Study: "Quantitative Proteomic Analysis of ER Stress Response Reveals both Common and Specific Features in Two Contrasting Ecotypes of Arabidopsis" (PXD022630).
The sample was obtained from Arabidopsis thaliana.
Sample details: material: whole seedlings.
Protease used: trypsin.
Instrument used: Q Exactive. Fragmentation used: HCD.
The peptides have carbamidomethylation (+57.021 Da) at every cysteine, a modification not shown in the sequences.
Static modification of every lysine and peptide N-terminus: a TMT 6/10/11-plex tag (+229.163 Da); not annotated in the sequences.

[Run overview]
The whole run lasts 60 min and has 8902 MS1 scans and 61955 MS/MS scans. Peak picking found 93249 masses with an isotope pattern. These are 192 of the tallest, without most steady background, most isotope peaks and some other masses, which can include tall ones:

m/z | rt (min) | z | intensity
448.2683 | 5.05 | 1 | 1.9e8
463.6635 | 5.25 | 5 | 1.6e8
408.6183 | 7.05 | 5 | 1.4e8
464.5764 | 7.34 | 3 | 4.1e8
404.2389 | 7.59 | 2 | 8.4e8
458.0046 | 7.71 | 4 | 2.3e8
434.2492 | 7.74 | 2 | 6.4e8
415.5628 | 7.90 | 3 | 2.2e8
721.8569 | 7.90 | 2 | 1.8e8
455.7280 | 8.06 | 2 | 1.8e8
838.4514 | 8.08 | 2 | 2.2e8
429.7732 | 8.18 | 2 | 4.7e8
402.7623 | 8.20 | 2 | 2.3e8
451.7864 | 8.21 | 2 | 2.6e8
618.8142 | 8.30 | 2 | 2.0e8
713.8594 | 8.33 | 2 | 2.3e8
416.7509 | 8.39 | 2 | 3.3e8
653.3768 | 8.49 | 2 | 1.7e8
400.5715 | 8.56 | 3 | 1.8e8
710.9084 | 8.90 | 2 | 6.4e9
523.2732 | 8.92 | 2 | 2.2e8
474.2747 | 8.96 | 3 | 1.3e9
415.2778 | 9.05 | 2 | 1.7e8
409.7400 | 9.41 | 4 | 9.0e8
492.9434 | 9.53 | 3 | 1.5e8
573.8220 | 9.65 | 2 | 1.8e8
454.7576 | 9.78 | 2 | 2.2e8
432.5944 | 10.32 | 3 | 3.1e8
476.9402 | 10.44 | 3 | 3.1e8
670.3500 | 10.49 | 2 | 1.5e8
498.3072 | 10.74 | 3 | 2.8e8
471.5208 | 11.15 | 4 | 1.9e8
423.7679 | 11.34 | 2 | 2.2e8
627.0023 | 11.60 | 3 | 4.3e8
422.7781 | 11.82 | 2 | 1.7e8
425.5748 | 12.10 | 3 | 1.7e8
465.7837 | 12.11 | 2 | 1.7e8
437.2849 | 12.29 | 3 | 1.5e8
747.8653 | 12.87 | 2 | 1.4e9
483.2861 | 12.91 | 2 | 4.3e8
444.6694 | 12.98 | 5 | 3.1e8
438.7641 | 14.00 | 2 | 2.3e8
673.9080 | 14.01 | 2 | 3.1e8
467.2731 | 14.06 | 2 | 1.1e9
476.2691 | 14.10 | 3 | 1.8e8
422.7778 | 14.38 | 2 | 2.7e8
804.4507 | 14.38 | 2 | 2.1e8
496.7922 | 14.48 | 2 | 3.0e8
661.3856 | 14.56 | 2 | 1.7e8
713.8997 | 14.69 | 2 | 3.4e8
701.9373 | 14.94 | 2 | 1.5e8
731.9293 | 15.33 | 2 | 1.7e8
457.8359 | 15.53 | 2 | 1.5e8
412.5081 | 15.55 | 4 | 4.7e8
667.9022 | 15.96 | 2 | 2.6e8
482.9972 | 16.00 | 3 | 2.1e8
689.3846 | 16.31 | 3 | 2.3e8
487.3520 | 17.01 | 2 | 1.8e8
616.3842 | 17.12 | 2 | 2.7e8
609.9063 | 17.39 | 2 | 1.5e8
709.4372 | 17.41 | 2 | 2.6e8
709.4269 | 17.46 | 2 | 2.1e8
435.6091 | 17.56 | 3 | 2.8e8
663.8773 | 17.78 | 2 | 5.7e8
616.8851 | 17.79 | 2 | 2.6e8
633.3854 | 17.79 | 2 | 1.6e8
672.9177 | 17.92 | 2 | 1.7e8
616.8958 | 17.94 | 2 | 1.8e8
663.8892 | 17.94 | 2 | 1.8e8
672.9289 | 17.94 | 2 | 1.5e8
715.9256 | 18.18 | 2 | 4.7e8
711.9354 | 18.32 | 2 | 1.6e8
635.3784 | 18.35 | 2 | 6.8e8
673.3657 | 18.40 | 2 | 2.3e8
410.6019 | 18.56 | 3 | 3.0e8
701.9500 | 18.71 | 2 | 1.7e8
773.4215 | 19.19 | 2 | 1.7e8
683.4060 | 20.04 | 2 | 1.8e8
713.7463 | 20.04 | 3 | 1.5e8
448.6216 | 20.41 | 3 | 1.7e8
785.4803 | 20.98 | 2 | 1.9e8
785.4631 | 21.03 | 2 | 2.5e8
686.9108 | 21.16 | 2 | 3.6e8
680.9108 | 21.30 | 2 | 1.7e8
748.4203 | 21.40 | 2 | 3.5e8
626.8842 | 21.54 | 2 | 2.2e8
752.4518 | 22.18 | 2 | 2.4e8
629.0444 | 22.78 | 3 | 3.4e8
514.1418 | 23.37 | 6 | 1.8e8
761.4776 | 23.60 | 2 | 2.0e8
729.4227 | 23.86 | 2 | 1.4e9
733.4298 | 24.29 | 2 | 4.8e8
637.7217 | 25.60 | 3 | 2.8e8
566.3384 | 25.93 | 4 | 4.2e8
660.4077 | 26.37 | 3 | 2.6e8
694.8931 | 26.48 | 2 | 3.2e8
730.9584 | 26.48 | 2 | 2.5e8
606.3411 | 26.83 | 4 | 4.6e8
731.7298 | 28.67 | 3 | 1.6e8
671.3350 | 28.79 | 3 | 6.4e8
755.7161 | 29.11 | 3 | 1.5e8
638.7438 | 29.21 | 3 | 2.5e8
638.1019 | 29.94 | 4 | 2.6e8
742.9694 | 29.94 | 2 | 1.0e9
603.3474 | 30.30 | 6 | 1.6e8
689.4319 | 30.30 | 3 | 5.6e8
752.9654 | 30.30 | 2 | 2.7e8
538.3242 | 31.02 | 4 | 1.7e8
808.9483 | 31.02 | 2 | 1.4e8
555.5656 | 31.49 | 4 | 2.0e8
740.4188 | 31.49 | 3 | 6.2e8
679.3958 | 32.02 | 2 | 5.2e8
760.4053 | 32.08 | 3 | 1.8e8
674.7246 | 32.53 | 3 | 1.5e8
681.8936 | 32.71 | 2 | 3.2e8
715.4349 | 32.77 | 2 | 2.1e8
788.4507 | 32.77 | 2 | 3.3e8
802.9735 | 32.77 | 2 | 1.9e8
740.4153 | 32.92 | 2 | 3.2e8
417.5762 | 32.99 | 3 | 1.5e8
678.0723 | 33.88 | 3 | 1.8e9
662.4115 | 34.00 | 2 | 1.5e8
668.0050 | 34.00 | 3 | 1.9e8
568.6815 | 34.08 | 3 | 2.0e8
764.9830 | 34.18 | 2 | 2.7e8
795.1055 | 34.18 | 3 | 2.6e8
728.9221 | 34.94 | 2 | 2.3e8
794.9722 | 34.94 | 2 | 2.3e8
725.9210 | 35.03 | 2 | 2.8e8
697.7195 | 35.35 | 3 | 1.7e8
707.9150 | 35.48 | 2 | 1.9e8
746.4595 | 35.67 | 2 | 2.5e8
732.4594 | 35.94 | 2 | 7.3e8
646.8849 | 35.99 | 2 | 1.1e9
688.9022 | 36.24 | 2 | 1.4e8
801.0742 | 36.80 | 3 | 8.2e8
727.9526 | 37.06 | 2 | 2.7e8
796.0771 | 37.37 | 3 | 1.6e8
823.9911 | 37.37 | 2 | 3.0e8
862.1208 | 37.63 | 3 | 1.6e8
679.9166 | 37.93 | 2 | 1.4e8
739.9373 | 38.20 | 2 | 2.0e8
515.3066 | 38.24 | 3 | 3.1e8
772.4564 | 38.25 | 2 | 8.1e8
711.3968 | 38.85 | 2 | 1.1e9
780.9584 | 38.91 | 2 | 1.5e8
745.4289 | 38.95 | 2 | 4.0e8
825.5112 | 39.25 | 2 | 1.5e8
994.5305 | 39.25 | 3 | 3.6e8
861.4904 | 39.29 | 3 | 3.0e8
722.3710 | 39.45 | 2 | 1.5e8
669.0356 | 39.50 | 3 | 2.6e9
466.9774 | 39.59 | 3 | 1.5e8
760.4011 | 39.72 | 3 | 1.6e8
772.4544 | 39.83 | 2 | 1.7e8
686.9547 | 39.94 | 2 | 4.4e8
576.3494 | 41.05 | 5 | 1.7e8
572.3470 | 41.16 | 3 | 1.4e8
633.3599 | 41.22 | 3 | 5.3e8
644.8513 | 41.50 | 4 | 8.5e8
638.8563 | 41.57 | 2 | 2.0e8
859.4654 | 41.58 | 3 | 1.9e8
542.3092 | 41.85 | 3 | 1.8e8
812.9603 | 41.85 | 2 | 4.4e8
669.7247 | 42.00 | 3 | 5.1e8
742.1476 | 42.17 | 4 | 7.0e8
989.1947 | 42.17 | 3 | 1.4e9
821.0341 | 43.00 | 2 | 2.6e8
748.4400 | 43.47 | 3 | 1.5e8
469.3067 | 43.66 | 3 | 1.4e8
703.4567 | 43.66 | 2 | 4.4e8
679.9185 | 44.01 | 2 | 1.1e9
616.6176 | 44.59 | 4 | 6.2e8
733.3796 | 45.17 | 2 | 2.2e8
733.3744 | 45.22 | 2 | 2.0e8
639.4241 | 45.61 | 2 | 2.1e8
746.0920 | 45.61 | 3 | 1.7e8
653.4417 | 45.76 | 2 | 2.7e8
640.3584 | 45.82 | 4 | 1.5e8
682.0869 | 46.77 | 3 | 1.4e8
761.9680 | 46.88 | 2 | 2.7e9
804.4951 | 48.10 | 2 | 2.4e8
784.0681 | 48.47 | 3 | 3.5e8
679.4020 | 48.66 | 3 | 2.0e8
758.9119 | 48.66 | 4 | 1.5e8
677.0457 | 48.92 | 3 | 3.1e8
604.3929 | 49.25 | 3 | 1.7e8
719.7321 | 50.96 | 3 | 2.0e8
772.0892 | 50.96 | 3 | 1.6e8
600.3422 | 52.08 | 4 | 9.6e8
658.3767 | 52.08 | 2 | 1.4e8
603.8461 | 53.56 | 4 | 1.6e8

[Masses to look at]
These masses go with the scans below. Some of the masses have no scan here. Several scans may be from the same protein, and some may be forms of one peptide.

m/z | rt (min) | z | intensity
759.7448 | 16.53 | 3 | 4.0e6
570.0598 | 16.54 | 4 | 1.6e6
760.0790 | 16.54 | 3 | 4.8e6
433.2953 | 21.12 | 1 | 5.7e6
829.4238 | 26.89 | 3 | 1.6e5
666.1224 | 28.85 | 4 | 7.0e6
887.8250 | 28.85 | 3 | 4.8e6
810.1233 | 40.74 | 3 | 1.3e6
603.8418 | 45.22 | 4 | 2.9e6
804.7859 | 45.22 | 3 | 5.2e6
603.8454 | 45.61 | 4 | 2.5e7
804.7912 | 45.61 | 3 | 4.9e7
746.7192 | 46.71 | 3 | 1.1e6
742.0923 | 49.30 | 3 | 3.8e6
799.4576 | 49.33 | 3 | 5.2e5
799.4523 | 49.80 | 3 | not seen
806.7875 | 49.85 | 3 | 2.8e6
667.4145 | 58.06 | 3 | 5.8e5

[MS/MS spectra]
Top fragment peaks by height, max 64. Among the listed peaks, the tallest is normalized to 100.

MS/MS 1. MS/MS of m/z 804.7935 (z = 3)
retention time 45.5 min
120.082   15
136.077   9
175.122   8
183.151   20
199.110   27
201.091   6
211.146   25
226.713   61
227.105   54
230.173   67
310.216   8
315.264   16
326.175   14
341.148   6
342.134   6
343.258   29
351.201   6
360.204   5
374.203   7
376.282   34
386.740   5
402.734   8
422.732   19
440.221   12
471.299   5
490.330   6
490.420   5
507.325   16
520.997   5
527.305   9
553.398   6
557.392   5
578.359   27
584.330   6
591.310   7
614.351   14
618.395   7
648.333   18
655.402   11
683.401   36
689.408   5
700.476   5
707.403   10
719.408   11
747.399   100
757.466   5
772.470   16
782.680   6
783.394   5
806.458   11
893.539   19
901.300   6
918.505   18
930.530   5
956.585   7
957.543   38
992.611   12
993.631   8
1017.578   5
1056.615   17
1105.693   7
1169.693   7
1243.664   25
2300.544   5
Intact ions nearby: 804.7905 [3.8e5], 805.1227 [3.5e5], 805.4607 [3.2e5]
Labelled peaks: 376.282 (y1); 507.325 (y2); 578.359 (y3); 707.403 (y4); 402.734 (y5(2+)); 918.505 (y6); 1017.578 (y7); 1243.664 (y9); 591.310 (b3); 648.333 (b4); 747.399 (b5); 957.543 (b7); 1056.615 (b8); 1169.693 (b9); 719.408 (y11-18(2+)); 527.305 (b3-64); 584.330 (b4-64); 683.401 (b5-64); 893.539 (b7-64); 992.611 (b8-64); 1105.693 (b9-64); 310.216 (internal VPL); 326.175 (internal PEV); 341.148 (internal NPE); 440.221 (internal PEVN); 230.173 (whole tag); 993.631 (b8-64 isotope)
Top hit: M[Oxidation]VDGVPLVIPEVNPEAMK (confidence 0.99)

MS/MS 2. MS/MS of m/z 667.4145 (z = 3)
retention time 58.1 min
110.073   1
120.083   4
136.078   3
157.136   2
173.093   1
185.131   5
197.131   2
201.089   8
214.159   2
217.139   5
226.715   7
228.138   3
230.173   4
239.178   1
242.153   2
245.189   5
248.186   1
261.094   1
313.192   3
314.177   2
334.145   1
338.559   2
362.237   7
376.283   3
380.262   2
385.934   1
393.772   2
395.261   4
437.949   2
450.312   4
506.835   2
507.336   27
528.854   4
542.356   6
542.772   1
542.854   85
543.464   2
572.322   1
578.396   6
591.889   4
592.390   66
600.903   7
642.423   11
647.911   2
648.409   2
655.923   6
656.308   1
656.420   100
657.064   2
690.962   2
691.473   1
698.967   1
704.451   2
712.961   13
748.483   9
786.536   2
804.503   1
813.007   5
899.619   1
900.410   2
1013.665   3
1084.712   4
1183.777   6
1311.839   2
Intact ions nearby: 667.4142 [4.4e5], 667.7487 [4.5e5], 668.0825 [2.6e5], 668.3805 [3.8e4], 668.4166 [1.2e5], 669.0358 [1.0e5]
Labelled peaks: 245.189 (y2); 786.536 (b4); 393.772 (b4(2+)); 899.619 (b5); 450.312 (b5(2+)); 1013.665 (b6); 507.336 (b6(2+)); 1084.712 (b7); 542.854 (b7(2+)); 1183.777 (b8); 592.390 (b8(2+)); 1311.839 (b9); 656.420 (b9(2+)); 712.961 (b10(2+)); 748.483 (b11(2+)); 813.007 (b12(2+)); 647.911 (b9-17(2+)); 704.451 (b10-17(2+)); 157.136 (internal AL-28); 173.093 (internal AE-28); 185.131 (internal AL); 201.089 (internal AE); 214.159 (internal QI-28); 228.138 (internal LN); 242.153 (internal QI); 261.094 (internal EM); 313.192 (internal QIA); 314.177 (internal IAE); 230.173 (whole tag); 648.409 (b9-17(2+) isotope)
Top hit: KGAALNAVQIAEMLL (confidence 0.99)

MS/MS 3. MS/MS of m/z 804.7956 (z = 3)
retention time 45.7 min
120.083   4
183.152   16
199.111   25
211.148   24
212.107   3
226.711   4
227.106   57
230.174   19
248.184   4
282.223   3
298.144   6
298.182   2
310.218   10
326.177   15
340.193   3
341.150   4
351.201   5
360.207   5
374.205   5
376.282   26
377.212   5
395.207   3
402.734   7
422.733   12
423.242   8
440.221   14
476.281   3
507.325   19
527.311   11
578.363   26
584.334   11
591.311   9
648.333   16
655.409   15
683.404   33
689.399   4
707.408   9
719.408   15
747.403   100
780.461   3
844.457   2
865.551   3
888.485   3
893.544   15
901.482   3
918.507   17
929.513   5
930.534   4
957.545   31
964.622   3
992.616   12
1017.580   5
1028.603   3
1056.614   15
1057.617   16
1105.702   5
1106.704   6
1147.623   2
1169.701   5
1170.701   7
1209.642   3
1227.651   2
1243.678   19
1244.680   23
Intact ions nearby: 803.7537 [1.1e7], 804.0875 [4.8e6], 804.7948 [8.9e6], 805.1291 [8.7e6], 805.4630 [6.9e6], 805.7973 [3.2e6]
Same precursor as scan 1 and at about the same time. Shared peaks include that scan's y1, y2, y3, y4, y5(2+), y6, y7 and y9.
Labelled peaks: 376.282 (y1); 507.325 (y2); 578.363 (y3); 707.408 (y4); 402.734 (y5(2+)); 918.507 (y6); 1017.580 (y7); 1243.678 (y9); 377.212 (b1); 476.281 (b2); 591.311 (b3); 648.333 (b4); 747.403 (b5); 844.457 (b6); 957.545 (b7); 1056.614 (b8); 1169.701 (b9); 689.399 (y4-18); 901.482 (y6-17); 719.408 (y11-18(2+)); 527.311 (b3-64); 584.334 (b4-64); 683.404 (b5-64); 780.461 (b6-64); 893.544 (b7-64); 992.616 (b8-64); 1105.702 (b9-64); 183.152 (internal PL-28); 199.111 (internal PE-28); 211.148 (internal PL); 212.107 (internal NP); 227.106 (internal PE); 298.144 (internal PEA); 310.218 (internal VPL); 326.177 (internal PEV); 340.193 (internal IPE); 341.150 (internal NPE); 440.221 (internal PEVN); 230.174 (whole tag); 1057.617 (b8 isotope); 1106.704 (b9-64 isotope); 1170.701 (b9 isotope); 1244.680 (y9 isotope)
Top hit: M[Oxidation]VDGVPLVIPEVNPEAMK (confidence 0.99)

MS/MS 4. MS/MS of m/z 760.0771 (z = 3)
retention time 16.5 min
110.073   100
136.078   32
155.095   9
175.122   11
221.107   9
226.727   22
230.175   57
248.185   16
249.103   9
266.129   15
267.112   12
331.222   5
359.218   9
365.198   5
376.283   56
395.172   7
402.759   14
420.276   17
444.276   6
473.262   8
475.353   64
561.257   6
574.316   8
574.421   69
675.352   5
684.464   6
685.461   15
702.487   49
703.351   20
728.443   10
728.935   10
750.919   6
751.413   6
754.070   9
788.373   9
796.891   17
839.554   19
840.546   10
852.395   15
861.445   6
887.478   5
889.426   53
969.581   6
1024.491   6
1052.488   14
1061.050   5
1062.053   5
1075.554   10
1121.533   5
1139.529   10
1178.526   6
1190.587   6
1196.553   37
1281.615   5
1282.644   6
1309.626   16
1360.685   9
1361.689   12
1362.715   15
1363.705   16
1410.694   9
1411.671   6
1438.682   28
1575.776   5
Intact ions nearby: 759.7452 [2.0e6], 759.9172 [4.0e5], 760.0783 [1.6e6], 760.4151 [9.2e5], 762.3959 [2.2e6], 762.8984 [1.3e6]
Labelled peaks: 376.283 (y1); 475.353 (y2); 574.421 (y3); 702.487 (y4); 839.554 (y5); 420.276 (y5(2+)); 359.218 (b1); 473.262 (b2); 574.316 (b3); 703.351 (b4); 889.426 (b6); 1052.488 (b7); 1139.529 (b8); 1196.553 (b9); 1309.626 (b10); 1438.682 (b11); 788.373 (b12(2+)); 852.395 (b13(2+)); 684.464 (y4-18); 685.461 (y4-17); 750.919 (y11-17(2+)); 1121.533 (b8-18); 1178.526 (b9-18); 331.222 (a1); 1024.491 (a7); 1410.694 (a11); 754.070 (precursor-17(3+)); 249.103 (internal EH-18); 266.129 (internal HQ); 267.112 (internal EH); 365.198 (internal HQV); 395.172 (internal EHQ); 110.073 (immonium H); 136.078 (immonium Y); 230.175 (whole tag); 751.413 (y11-17(2+) isotope); 840.546 (y5 isotope)
Top hit: ENTEGEYSGLEHQVVK selected as M+1 (confidence 0.99)

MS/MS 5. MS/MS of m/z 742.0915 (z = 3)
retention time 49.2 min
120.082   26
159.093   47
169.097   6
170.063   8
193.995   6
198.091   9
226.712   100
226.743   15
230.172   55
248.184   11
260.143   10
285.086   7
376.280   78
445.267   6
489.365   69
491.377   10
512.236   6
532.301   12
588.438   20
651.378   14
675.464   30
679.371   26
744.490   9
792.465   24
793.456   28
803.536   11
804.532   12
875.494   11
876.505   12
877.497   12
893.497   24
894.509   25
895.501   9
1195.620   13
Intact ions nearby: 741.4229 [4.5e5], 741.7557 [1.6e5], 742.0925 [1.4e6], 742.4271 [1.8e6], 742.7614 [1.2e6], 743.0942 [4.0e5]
Labelled peaks: 376.280 (y1); 489.365 (y2); 588.438 (y3); 675.464 (y4); 803.536 (y5); 445.267 (b2); 532.301 (b3); 679.371 (b4); 792.465 (b5); 893.497 (b6); 875.494 (b6-18); 651.378 (a4); 120.082 (immonium F); 159.093 (immonium W); 230.172 (whole tag); 804.532 (y5 isotope); 876.505 (b6-18 isotope); 877.497 (b6-18 2nd isotope); 894.509 (b6 isotope); 895.501 (b6 2nd isotope)
Top hit: TNSFLTWDNLQSVLK (confidence 0.99)

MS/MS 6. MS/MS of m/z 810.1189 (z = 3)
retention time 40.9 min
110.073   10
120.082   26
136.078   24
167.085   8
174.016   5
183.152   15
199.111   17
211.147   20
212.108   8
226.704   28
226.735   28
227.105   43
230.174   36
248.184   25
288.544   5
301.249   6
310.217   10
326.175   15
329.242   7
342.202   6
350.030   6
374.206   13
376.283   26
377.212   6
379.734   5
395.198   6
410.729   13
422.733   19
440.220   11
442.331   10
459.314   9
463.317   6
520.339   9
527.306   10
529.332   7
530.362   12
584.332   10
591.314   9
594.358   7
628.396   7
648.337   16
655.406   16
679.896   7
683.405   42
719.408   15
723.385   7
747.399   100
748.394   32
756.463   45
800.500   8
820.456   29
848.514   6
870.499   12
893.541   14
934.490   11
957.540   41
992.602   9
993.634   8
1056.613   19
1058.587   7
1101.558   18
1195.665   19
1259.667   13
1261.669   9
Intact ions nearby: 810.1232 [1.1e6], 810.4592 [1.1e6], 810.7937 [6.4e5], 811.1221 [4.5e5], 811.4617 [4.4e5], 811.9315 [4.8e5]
Against scan 3, this peptide measures about 15.97 Da heavier. Shared peaks include scan 3's b1, b3, b4, b5, b7, b8 and y1. Moved by the same mass, divided by the ion's charge: scan 3's y5(2+) to 410.729, y6 to 934.490, y9 to 1259.667.
Labelled peaks: 376.283 (y1); 594.358 (y3); 820.456 (y5); 410.729 (y5(2+)); 934.490 (y6); 1259.667 (y9); 377.212 (b1); 591.314 (b3); 648.337 (b4); 747.399 (b5); 957.540 (b7); 1056.613 (b8); 459.314 (y2-64); 530.362 (y3-64); 756.463 (y5-64); 870.499 (y6-64); 1195.665 (y9-64); 527.306 (b3-64); 584.332 (b4-64); 683.405 (b5-64); 893.541 (b7-64); 992.602 (b8-64); 719.408 (a5); 310.217 (internal VPL); 326.175 (internal PEV); 440.220 (internal PEVN); 230.174 (whole tag); 748.394 (b5 isotope)
Top hit: M[Oxidation]VDGVPLVIPEVNPEAM[Oxidation]K (confidence 0.99)

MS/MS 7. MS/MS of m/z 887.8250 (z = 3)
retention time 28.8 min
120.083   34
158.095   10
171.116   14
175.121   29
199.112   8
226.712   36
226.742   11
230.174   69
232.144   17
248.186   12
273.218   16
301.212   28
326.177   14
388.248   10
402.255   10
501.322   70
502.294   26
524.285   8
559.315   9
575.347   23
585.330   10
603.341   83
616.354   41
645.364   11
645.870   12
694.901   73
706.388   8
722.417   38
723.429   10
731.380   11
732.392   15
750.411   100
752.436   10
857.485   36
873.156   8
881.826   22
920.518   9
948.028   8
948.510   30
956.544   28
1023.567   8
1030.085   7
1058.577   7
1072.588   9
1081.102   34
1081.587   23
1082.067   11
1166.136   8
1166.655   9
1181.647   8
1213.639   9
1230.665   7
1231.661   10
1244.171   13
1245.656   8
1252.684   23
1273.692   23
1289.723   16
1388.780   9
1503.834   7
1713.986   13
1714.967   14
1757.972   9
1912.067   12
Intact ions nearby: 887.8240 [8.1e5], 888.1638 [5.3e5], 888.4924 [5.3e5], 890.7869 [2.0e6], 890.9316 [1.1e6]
Labelled peaks: 175.121 (y1); 232.144 (y2); 402.255 (y4); 501.322 (y5); 616.354 (y6); 731.380 (y7); 1289.723 (y10); 645.364 (y10(2+)); 1388.780 (y11); 694.901 (y11(2+)); 1503.834 (y12); 1713.986 (y14); 857.485 (y14(2+)); 1912.067 (y16); 956.544 (y16(2+)); 1030.085 (y17(2+)); 301.212 (b1); 388.248 (b2); 502.294 (b3); 603.341 (b4); 750.411 (b5); 948.510 (b7); 1273.692 (b10); 1023.567 (b15(2+)); 1081.102 (b16(2+)); 1166.136 (b18(2+)); 1244.171 (b20(2+)); 158.095 (y1-17); 948.028 (y16-17(2+)); 585.330 (b4-18); 732.392 (b5-18); 1072.588 (b16-17(2+)); 273.218 (a1); 575.347 (a4); 722.417 (a5); 920.518 (a7); 881.826 (precursor-18(3+)); 171.116 (internal VA); 199.112 (internal PT); 326.177 (internal PLD); 524.285 (internal PTPLD); 120.083 (immonium F); 230.174 (whole tag); 645.870 (y10(2+) isotope); 723.429 (a5 isotope); 1081.587 (b16(2+) isotope); 1166.655 (b18(2+) isotope); 1714.967 (y14 isotope)
Top hit: ASNTFPTPLDVSNKDDVAVGR (confidence 0.99)

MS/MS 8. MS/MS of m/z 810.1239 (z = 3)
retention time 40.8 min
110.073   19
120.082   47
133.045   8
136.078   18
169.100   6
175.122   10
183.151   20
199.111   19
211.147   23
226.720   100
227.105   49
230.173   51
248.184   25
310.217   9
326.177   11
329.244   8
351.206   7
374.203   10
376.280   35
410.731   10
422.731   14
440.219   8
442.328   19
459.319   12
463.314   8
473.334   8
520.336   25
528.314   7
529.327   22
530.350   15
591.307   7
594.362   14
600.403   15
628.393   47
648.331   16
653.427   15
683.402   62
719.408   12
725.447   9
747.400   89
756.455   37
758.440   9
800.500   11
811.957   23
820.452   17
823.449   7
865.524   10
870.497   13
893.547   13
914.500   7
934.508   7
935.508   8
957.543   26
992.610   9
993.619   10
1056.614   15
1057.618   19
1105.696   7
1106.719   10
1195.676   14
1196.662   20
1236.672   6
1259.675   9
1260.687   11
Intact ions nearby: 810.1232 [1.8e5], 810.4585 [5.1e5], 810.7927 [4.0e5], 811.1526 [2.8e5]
The same precursor as scan 6 and at about the same time. The peaks in common include that scan's b7, b8, y1, y3, y5, y5(2+), y6 and y9.
Labelled peaks: 376.280 (y1); 594.362 (y3); 820.452 (y5); 410.731 (y5(2+)); 934.508 (y6); 1259.675 (y9); 591.307 (b3); 648.331 (b4); 747.400 (b5); 957.543 (b7); 1056.614 (b8); 459.319 (y2-64); 530.350 (y3-64); 756.455 (y5-64); 870.497 (y6-64); 1195.676 (y9-64); 683.402 (b5-64); 893.547 (b7-64); 992.610 (b8-64); 1105.696 (b9-64); 719.408 (a5); 310.217 (internal VPL); 326.177 (internal PEV); 440.219 (internal PEVN); 230.173 (whole tag); 993.619 (b8-64 isotope); 1057.618 (b8 isotope); 1196.662 (y9-64 isotope); 1260.687 (y9 isotope)
Top hit: M[Oxidation]VDGVPLVIPEVNPEAM[Oxidation]K (confidence 0.99)

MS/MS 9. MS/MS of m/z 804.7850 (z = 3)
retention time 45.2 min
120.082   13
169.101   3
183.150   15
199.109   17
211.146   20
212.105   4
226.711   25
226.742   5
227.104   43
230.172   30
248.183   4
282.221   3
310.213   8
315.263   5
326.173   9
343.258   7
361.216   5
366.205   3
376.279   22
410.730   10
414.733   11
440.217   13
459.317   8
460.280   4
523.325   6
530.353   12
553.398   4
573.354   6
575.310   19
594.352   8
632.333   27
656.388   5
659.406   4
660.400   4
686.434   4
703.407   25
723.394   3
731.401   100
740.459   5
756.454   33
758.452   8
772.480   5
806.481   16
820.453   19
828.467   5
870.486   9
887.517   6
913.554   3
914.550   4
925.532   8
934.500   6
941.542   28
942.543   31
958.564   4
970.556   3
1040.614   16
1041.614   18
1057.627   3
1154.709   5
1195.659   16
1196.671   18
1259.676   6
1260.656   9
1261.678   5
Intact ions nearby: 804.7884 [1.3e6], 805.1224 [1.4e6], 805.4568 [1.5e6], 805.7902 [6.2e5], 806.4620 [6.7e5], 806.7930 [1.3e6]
Compared with scan 6, this peptide measures about 16.00 Da lighter. Recurring here: that scan's y1, y3, y5, y5(2+), y6 and y9. Moved by the same mass: scan 6's b1 to 361.216, b3 to 575.310, b4 to 632.333, b5 to 731.401, b7 to 941.542.
Labelled peaks: 376.279 (y1); 523.325 (y2); 594.352 (y3); 723.394 (y4); 820.453 (y5); 410.730 (y5(2+)); 934.500 (y6); 1259.676 (y9); 361.216 (b1); 460.280 (b2); 575.310 (b3); 632.333 (b4); 731.401 (b5); 828.467 (b6); 941.542 (b7); 1040.614 (b8); 459.317 (y2-64); 530.353 (y3-64); 659.406 (y4-64); 756.454 (y5-64); 870.486 (y6-64); 1195.659 (y9-64); 703.407 (a5); 913.554 (a7); 310.213 (internal VPL); 326.173 (internal PEV); 440.217 (internal PEVN); 230.172 (whole tag); 914.550 (a7 isotope); 942.543 (b7 isotope); 1041.614 (b8 isotope); 1196.671 (y9-64 isotope)
Top hit: MVDGVPLVIPEVNPEAM[Oxidation]K (confidence 0.99)

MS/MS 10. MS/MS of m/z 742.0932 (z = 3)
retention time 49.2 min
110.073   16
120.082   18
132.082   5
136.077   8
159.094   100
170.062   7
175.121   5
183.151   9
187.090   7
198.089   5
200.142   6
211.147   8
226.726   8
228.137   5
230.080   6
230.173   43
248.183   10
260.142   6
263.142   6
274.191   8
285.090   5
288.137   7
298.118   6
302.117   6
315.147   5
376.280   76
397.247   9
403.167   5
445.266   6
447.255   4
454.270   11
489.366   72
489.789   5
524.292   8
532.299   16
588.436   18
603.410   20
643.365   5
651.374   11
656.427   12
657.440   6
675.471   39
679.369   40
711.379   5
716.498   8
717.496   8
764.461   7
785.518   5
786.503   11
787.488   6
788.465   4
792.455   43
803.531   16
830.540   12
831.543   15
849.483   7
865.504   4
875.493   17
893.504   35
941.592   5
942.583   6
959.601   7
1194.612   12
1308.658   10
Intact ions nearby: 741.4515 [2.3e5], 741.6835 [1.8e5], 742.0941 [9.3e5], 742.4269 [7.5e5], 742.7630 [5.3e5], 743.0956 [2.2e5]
Same precursor as scan 5 and at about the same time. The peaks in common include scan 5's b4, b5, b6, y1, y2, y3, y4 and y5.
Labelled peaks: 376.280 (y1); 489.366 (y2); 588.436 (y3); 675.471 (y4); 803.531 (y5); 445.266 (b2); 532.299 (b3); 679.369 (b4); 792.455 (b5); 893.504 (b6); 1194.612 (b8); 1308.658 (b9); 785.518 (y5-18); 786.503 (y5-17); 875.493 (b6-18); 651.374 (a4); 764.461 (a5); 865.504 (a6); 200.142 (internal NL-28); 228.137 (internal NL); 230.080 (internal DN); 260.142 (internal TW-28); 288.137 (internal TW); 302.117 (internal WD); 403.167 (internal TWD); 120.082 (immonium F); 159.094 (immonium W); 230.173 (whole tag)
Top hit: TNSFLTWDNLQSVLK (confidence 0.99)

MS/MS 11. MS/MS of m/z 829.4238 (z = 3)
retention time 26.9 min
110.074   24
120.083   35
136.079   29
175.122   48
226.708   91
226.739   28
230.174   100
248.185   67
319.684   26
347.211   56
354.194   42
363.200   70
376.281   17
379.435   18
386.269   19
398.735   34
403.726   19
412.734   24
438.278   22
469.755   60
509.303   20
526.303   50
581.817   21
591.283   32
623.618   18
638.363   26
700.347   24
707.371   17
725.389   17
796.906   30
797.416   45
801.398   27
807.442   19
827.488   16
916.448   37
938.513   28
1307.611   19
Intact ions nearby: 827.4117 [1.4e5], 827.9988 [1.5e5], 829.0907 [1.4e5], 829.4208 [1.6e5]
Labelled peaks: 175.122 (y1); 347.211 (y3); 591.283 (y5); 916.448 (y8); 438.278 (b2); 509.303 (b3); 638.363 (b4); 319.684 (b4(2+)); 725.389 (b5); 363.200 (b5(2+)); 412.734 (b6(2+)); 938.513 (b7); 469.755 (b7(2+)); 526.303 (b8(2+)); 801.398 (y7-18); 707.371 (b5-18); 354.194 (b5-18(2+)); 403.726 (b6-18(2+)); 581.817 (b9-17(2+)); 110.074 (immonium H); 120.083 (immonium F); 230.174 (whole tag)
Top hit: AHAESVNLQFENPLDEN[Deamidated]TAR selected as M+1 (confidence 0.85)

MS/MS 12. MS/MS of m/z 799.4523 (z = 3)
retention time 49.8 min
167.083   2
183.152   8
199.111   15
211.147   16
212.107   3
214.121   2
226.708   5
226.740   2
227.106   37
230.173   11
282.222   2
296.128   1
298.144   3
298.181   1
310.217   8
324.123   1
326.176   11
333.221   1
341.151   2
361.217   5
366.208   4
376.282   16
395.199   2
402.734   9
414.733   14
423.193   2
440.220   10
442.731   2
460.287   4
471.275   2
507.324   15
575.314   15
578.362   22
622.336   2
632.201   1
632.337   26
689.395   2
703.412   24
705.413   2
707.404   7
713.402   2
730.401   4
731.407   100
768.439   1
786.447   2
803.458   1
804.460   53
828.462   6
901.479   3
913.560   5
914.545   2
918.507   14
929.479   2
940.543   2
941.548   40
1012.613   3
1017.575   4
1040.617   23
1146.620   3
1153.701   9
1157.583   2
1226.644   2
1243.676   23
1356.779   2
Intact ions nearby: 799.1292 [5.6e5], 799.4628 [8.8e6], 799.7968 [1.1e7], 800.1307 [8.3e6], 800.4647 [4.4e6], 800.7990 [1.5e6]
Compared with scan 9, this peptide measures about 16.00 Da lighter. Shared peaks include scan 9's b2, b3, b4, b5, b6, b7, b8 and y1. Shifted by that mass, divided by the ion's charge: scan 9's y2 to 507.324, y3 to 578.362, y4 to 707.404, y5 to 804.460, y5(2+) to 402.734.
Labelled peaks: 376.282 (y1); 507.324 (y2); 578.362 (y3); 707.404 (y4); 804.460 (y5); 402.734 (y5(2+)); 918.507 (y6); 1017.575 (y7); 1146.620 (y8); 1243.676 (y9); 622.336 (y9(2+)); 361.217 (b1); 460.287 (b2); 575.314 (b3); 632.337 (b4); 731.407 (b5); 828.462 (b6); 941.548 (b7); 1040.617 (b8); 1153.701 (b9); 689.395 (y4-18); 786.447 (y5-18); 901.479 (y6-17); 1226.644 (y9-17); 713.402 (b5-18); 333.221 (a1); 703.412 (a5); 913.560 (a7); 1012.613 (a8); 183.152 (internal PL-28); 199.111 (internal PE-28); 211.147 (internal PL); 212.107 (internal NP); 214.121 (internal VN); 227.106 (internal PE); 298.144 (internal PEA); 310.217 (internal VPL); 326.176 (internal PEV); 341.151 (internal NPE); 440.220 (internal PEVN); 230.173 (whole tag)
Top hit: MVDGVPLVIPEVNPEAMK (confidence 0.90)

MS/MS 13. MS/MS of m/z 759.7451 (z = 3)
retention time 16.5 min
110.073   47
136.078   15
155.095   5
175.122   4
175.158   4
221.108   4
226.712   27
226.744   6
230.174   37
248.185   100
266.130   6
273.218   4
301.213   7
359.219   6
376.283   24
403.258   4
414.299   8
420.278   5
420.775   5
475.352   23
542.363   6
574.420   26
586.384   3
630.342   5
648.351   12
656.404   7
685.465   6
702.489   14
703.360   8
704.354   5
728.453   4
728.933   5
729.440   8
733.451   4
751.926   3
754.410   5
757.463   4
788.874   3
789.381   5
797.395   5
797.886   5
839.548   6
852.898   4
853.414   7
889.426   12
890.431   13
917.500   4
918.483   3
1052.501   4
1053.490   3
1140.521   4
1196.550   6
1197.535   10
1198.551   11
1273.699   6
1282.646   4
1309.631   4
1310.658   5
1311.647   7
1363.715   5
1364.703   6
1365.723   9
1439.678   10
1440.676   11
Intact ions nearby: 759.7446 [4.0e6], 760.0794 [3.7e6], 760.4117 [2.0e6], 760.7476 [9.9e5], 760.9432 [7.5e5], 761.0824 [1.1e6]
Labelled peaks: 376.283 (y1); 475.352 (y2); 574.420 (y3); 702.489 (y4); 839.548 (y5); 420.278 (y5(2+)); 359.219 (b1); 703.360 (b4); 889.426 (b6); 1052.501 (b7); 1196.550 (b9); 1309.631 (b10); 685.465 (y4-17); 110.073 (immonium H); 136.078 (immonium Y); 230.174 (whole tag); 420.775 (y5(2+) isotope); 704.354 (b4 isotope); 890.431 (b6 isotope); 1053.490 (b7 isotope)
Top hit: ENTEGEYSGLEHQVVK (confidence 0.99)

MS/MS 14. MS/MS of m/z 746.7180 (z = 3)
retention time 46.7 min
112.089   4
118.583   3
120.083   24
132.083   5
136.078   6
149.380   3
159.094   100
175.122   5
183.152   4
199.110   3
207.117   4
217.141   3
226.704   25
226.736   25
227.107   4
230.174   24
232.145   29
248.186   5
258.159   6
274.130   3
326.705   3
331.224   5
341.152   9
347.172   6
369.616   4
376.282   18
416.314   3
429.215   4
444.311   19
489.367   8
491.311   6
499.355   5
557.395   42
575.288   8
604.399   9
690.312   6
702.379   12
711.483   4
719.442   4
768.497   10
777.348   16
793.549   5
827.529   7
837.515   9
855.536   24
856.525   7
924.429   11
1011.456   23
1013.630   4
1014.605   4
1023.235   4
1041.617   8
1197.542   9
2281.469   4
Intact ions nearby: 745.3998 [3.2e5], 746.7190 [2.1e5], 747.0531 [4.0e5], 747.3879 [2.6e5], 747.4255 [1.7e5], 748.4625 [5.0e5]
Labelled peaks: 175.122 (y1); 232.145 (y2); 347.172 (y3); 575.288 (y5); 690.312 (y6); 777.348 (y7); 924.429 (y8); 1011.456 (y9); 1197.542 (y10); 331.224 (b1); 444.311 (b2); 557.395 (b3); 711.483 (b5); 768.497 (b6); 855.536 (b7); 1041.617 (b8); 429.215 (y4-17); 837.515 (b7-18); 416.314 (a2); 827.529 (a7); 1013.630 (a8); 112.089 (immonium R-17); 120.083 (immonium F); 159.094 (immonium W); 230.174 (whole tag); 856.525 (b7 isotope)
Top hit: TILPGGSWWSFSDEVDGR (confidence 0.99)

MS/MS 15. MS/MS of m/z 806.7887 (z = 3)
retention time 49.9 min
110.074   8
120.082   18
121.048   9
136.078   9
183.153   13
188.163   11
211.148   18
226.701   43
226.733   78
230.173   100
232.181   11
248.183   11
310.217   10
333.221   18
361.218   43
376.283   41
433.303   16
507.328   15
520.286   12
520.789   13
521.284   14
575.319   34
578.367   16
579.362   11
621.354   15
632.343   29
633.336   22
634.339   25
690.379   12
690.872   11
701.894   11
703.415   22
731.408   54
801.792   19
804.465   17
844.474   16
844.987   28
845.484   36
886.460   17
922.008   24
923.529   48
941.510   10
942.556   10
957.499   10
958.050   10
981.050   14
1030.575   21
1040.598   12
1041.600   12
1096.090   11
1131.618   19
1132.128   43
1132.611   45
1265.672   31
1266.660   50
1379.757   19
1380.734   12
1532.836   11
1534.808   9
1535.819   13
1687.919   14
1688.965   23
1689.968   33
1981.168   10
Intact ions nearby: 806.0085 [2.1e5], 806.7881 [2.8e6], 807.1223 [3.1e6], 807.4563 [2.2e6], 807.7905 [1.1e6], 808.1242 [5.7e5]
Against scan 12, this peptide measures about 22.01 Da heavier. The peaks in common include scan 12's b1, b3, b4, b5, b8, y1, y2 and y3. Shifted by that mass, divided by the ion's charge: scan 12's y9 to 1265.672, y9(2+) to 633.336.
Labelled peaks: 376.283 (y1); 507.328 (y2); 578.367 (y3); 520.286 (y7(2+)); 1265.672 (y9); 633.336 (y9(2+)); 1687.919 (y13); 844.474 (y13(2+)); 361.218 (b1); 575.319 (b3); 632.343 (b4); 731.408 (b5); 1040.598 (b8); 1689.968 (b14); 923.529 (b7-18); 333.221 (a1); 703.415 (a5); 310.217 (internal VPL); 230.173 (whole tag); 520.789 (y7(2+) isotope); 521.284 (y7(2+) 2nd isotope); 579.362 (y3 isotope); 844.987 (y13(2+) isotope); 845.484 (y13(2+) 2nd isotope); 1041.600 (b8 isotope)
Top hit: MVDGVPLVIPEVNPEAMK + a sodium ion in place of a proton (+21.982 Da) (site open) (confidence 0.90)

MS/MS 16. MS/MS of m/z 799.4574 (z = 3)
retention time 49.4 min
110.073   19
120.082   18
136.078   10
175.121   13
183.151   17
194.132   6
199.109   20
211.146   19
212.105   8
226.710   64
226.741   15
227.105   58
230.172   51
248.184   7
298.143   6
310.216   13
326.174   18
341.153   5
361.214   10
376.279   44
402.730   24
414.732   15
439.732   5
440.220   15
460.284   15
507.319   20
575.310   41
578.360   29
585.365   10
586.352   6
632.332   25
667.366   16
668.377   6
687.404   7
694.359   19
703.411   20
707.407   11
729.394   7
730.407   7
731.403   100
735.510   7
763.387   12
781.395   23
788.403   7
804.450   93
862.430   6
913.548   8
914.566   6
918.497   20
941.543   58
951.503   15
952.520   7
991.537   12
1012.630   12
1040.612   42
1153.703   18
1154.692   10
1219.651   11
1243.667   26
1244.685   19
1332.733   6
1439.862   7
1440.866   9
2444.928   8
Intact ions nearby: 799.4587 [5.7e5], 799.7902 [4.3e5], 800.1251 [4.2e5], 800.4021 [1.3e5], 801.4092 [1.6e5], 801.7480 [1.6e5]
The same precursor as scan 12 and at about the same time. Recurring here: that scan's y1, y2, y3, y4, y5, y5(2+), y6 and y9.
Labelled peaks: 376.279 (y1); 507.319 (y2); 578.360 (y3); 707.407 (y4); 804.450 (y5); 402.730 (y5(2+)); 918.497 (y6); 1243.667 (y9); 361.214 (b1); 460.284 (b2); 575.310 (b3); 632.332 (b4); 731.403 (b5); 941.543 (b7); 1040.612 (b8); 1153.703 (b9); 703.411 (a5); 913.548 (a7); 1012.630 (a8); 183.151 (internal PL-28); 199.109 (internal PE-28); 211.146 (internal PL); 212.105 (internal NP); 227.105 (internal PE); 298.143 (internal PEA); 310.216 (internal VPL); 326.174 (internal PEV); 341.153 (internal NPE); 440.220 (internal PEVN); 230.172 (whole tag); 914.566 (a7 isotope); 1154.692 (b9 isotope); 1244.685 (y9 isotope)
Top hit: MVDGVPLVIPEVNPEAMK (confidence 0.99)

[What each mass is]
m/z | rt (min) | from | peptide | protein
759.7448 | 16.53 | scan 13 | ENTEGEYSGLEHQVVK | IDH6
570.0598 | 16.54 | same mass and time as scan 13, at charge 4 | ENTEGEYSGLEHQVVK | IDH6
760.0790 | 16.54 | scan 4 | ENTEGEYSGLEHQVVK selected as M+1 | IDH6
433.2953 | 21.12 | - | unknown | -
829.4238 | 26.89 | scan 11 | AHAESVNLQFENPLDEN[Deamidated]TAR selected as M+1 | aspartate-semialdehyde dehydrogenase (Q9LQU9)
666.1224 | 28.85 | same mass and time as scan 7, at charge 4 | ASNTFPTPLDVSNKDDVAVGR | aspartate-semialdehyde dehydrogenase (Q9LQU9)
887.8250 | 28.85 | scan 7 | ASNTFPTPLDVSNKDDVAVGR | aspartate-semialdehyde dehydrogenase (Q9LQU9)
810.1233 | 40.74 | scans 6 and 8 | M[Oxidation]VDGVPLVIPEVNPEAM[Oxidation]K | aspartate-semialdehyde dehydrogenase (Q9LQU9)
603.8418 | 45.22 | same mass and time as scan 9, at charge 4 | MVDGVPLVIPEVNPEAM[Oxidation]K | aspartate-semialdehyde dehydrogenase (Q9LQU9)
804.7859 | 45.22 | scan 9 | MVDGVPLVIPEVNPEAM[Oxidation]K | aspartate-semialdehyde dehydrogenase (Q9LQU9)
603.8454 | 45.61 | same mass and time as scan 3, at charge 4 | M[Oxidation]VDGVPLVIPEVNPEAMK | aspartate-semialdehyde dehydrogenase (Q9LQU9)
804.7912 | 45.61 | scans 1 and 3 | M[Oxidation]VDGVPLVIPEVNPEAMK | aspartate-semialdehyde dehydrogenase (Q9LQU9)
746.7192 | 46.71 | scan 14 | TILPGGSWWSFSDEVDGR | ABCB26
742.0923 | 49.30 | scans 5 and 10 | TNSFLTWDNLQSVLK | IDH6
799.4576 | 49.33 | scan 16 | MVDGVPLVIPEVNPEAMK | aspartate-semialdehyde dehydrogenase (Q9LQU9)
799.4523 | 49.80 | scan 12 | MVDGVPLVIPEVNPEAMK | aspartate-semialdehyde dehydrogenase (Q9LQU9)
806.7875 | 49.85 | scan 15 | MVDGVPLVIPEVNPEAMK + a sodium ion in place of a proton (+21.982 Da) (site open) | aspartate-semialdehyde dehydrogenase (Q9LQU9)
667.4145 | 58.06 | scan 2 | KGAALNAVQIAEMLL | aspartate-semialdehyde dehydrogenase (Q9LQU9)

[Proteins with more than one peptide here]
- Scans 1, 2, 3, 6, 7, 8, 9, 11, 12, 15 and 16: 4 peptides of aspartate-semialdehyde dehydrogenase (Q9LQU9). These scans cover residues 459-476, 637-656, 672-692 and 716-730 of its 730 residues.
- Scans 4, 5, 10 and 13: 2 peptides of Isocitrate dehydrogenase [NAD] catalytic subunit 6, mitochondrial (IDH6, Q8LG77). These scans cover residues 88-102 and 159-174 of its 374 residues.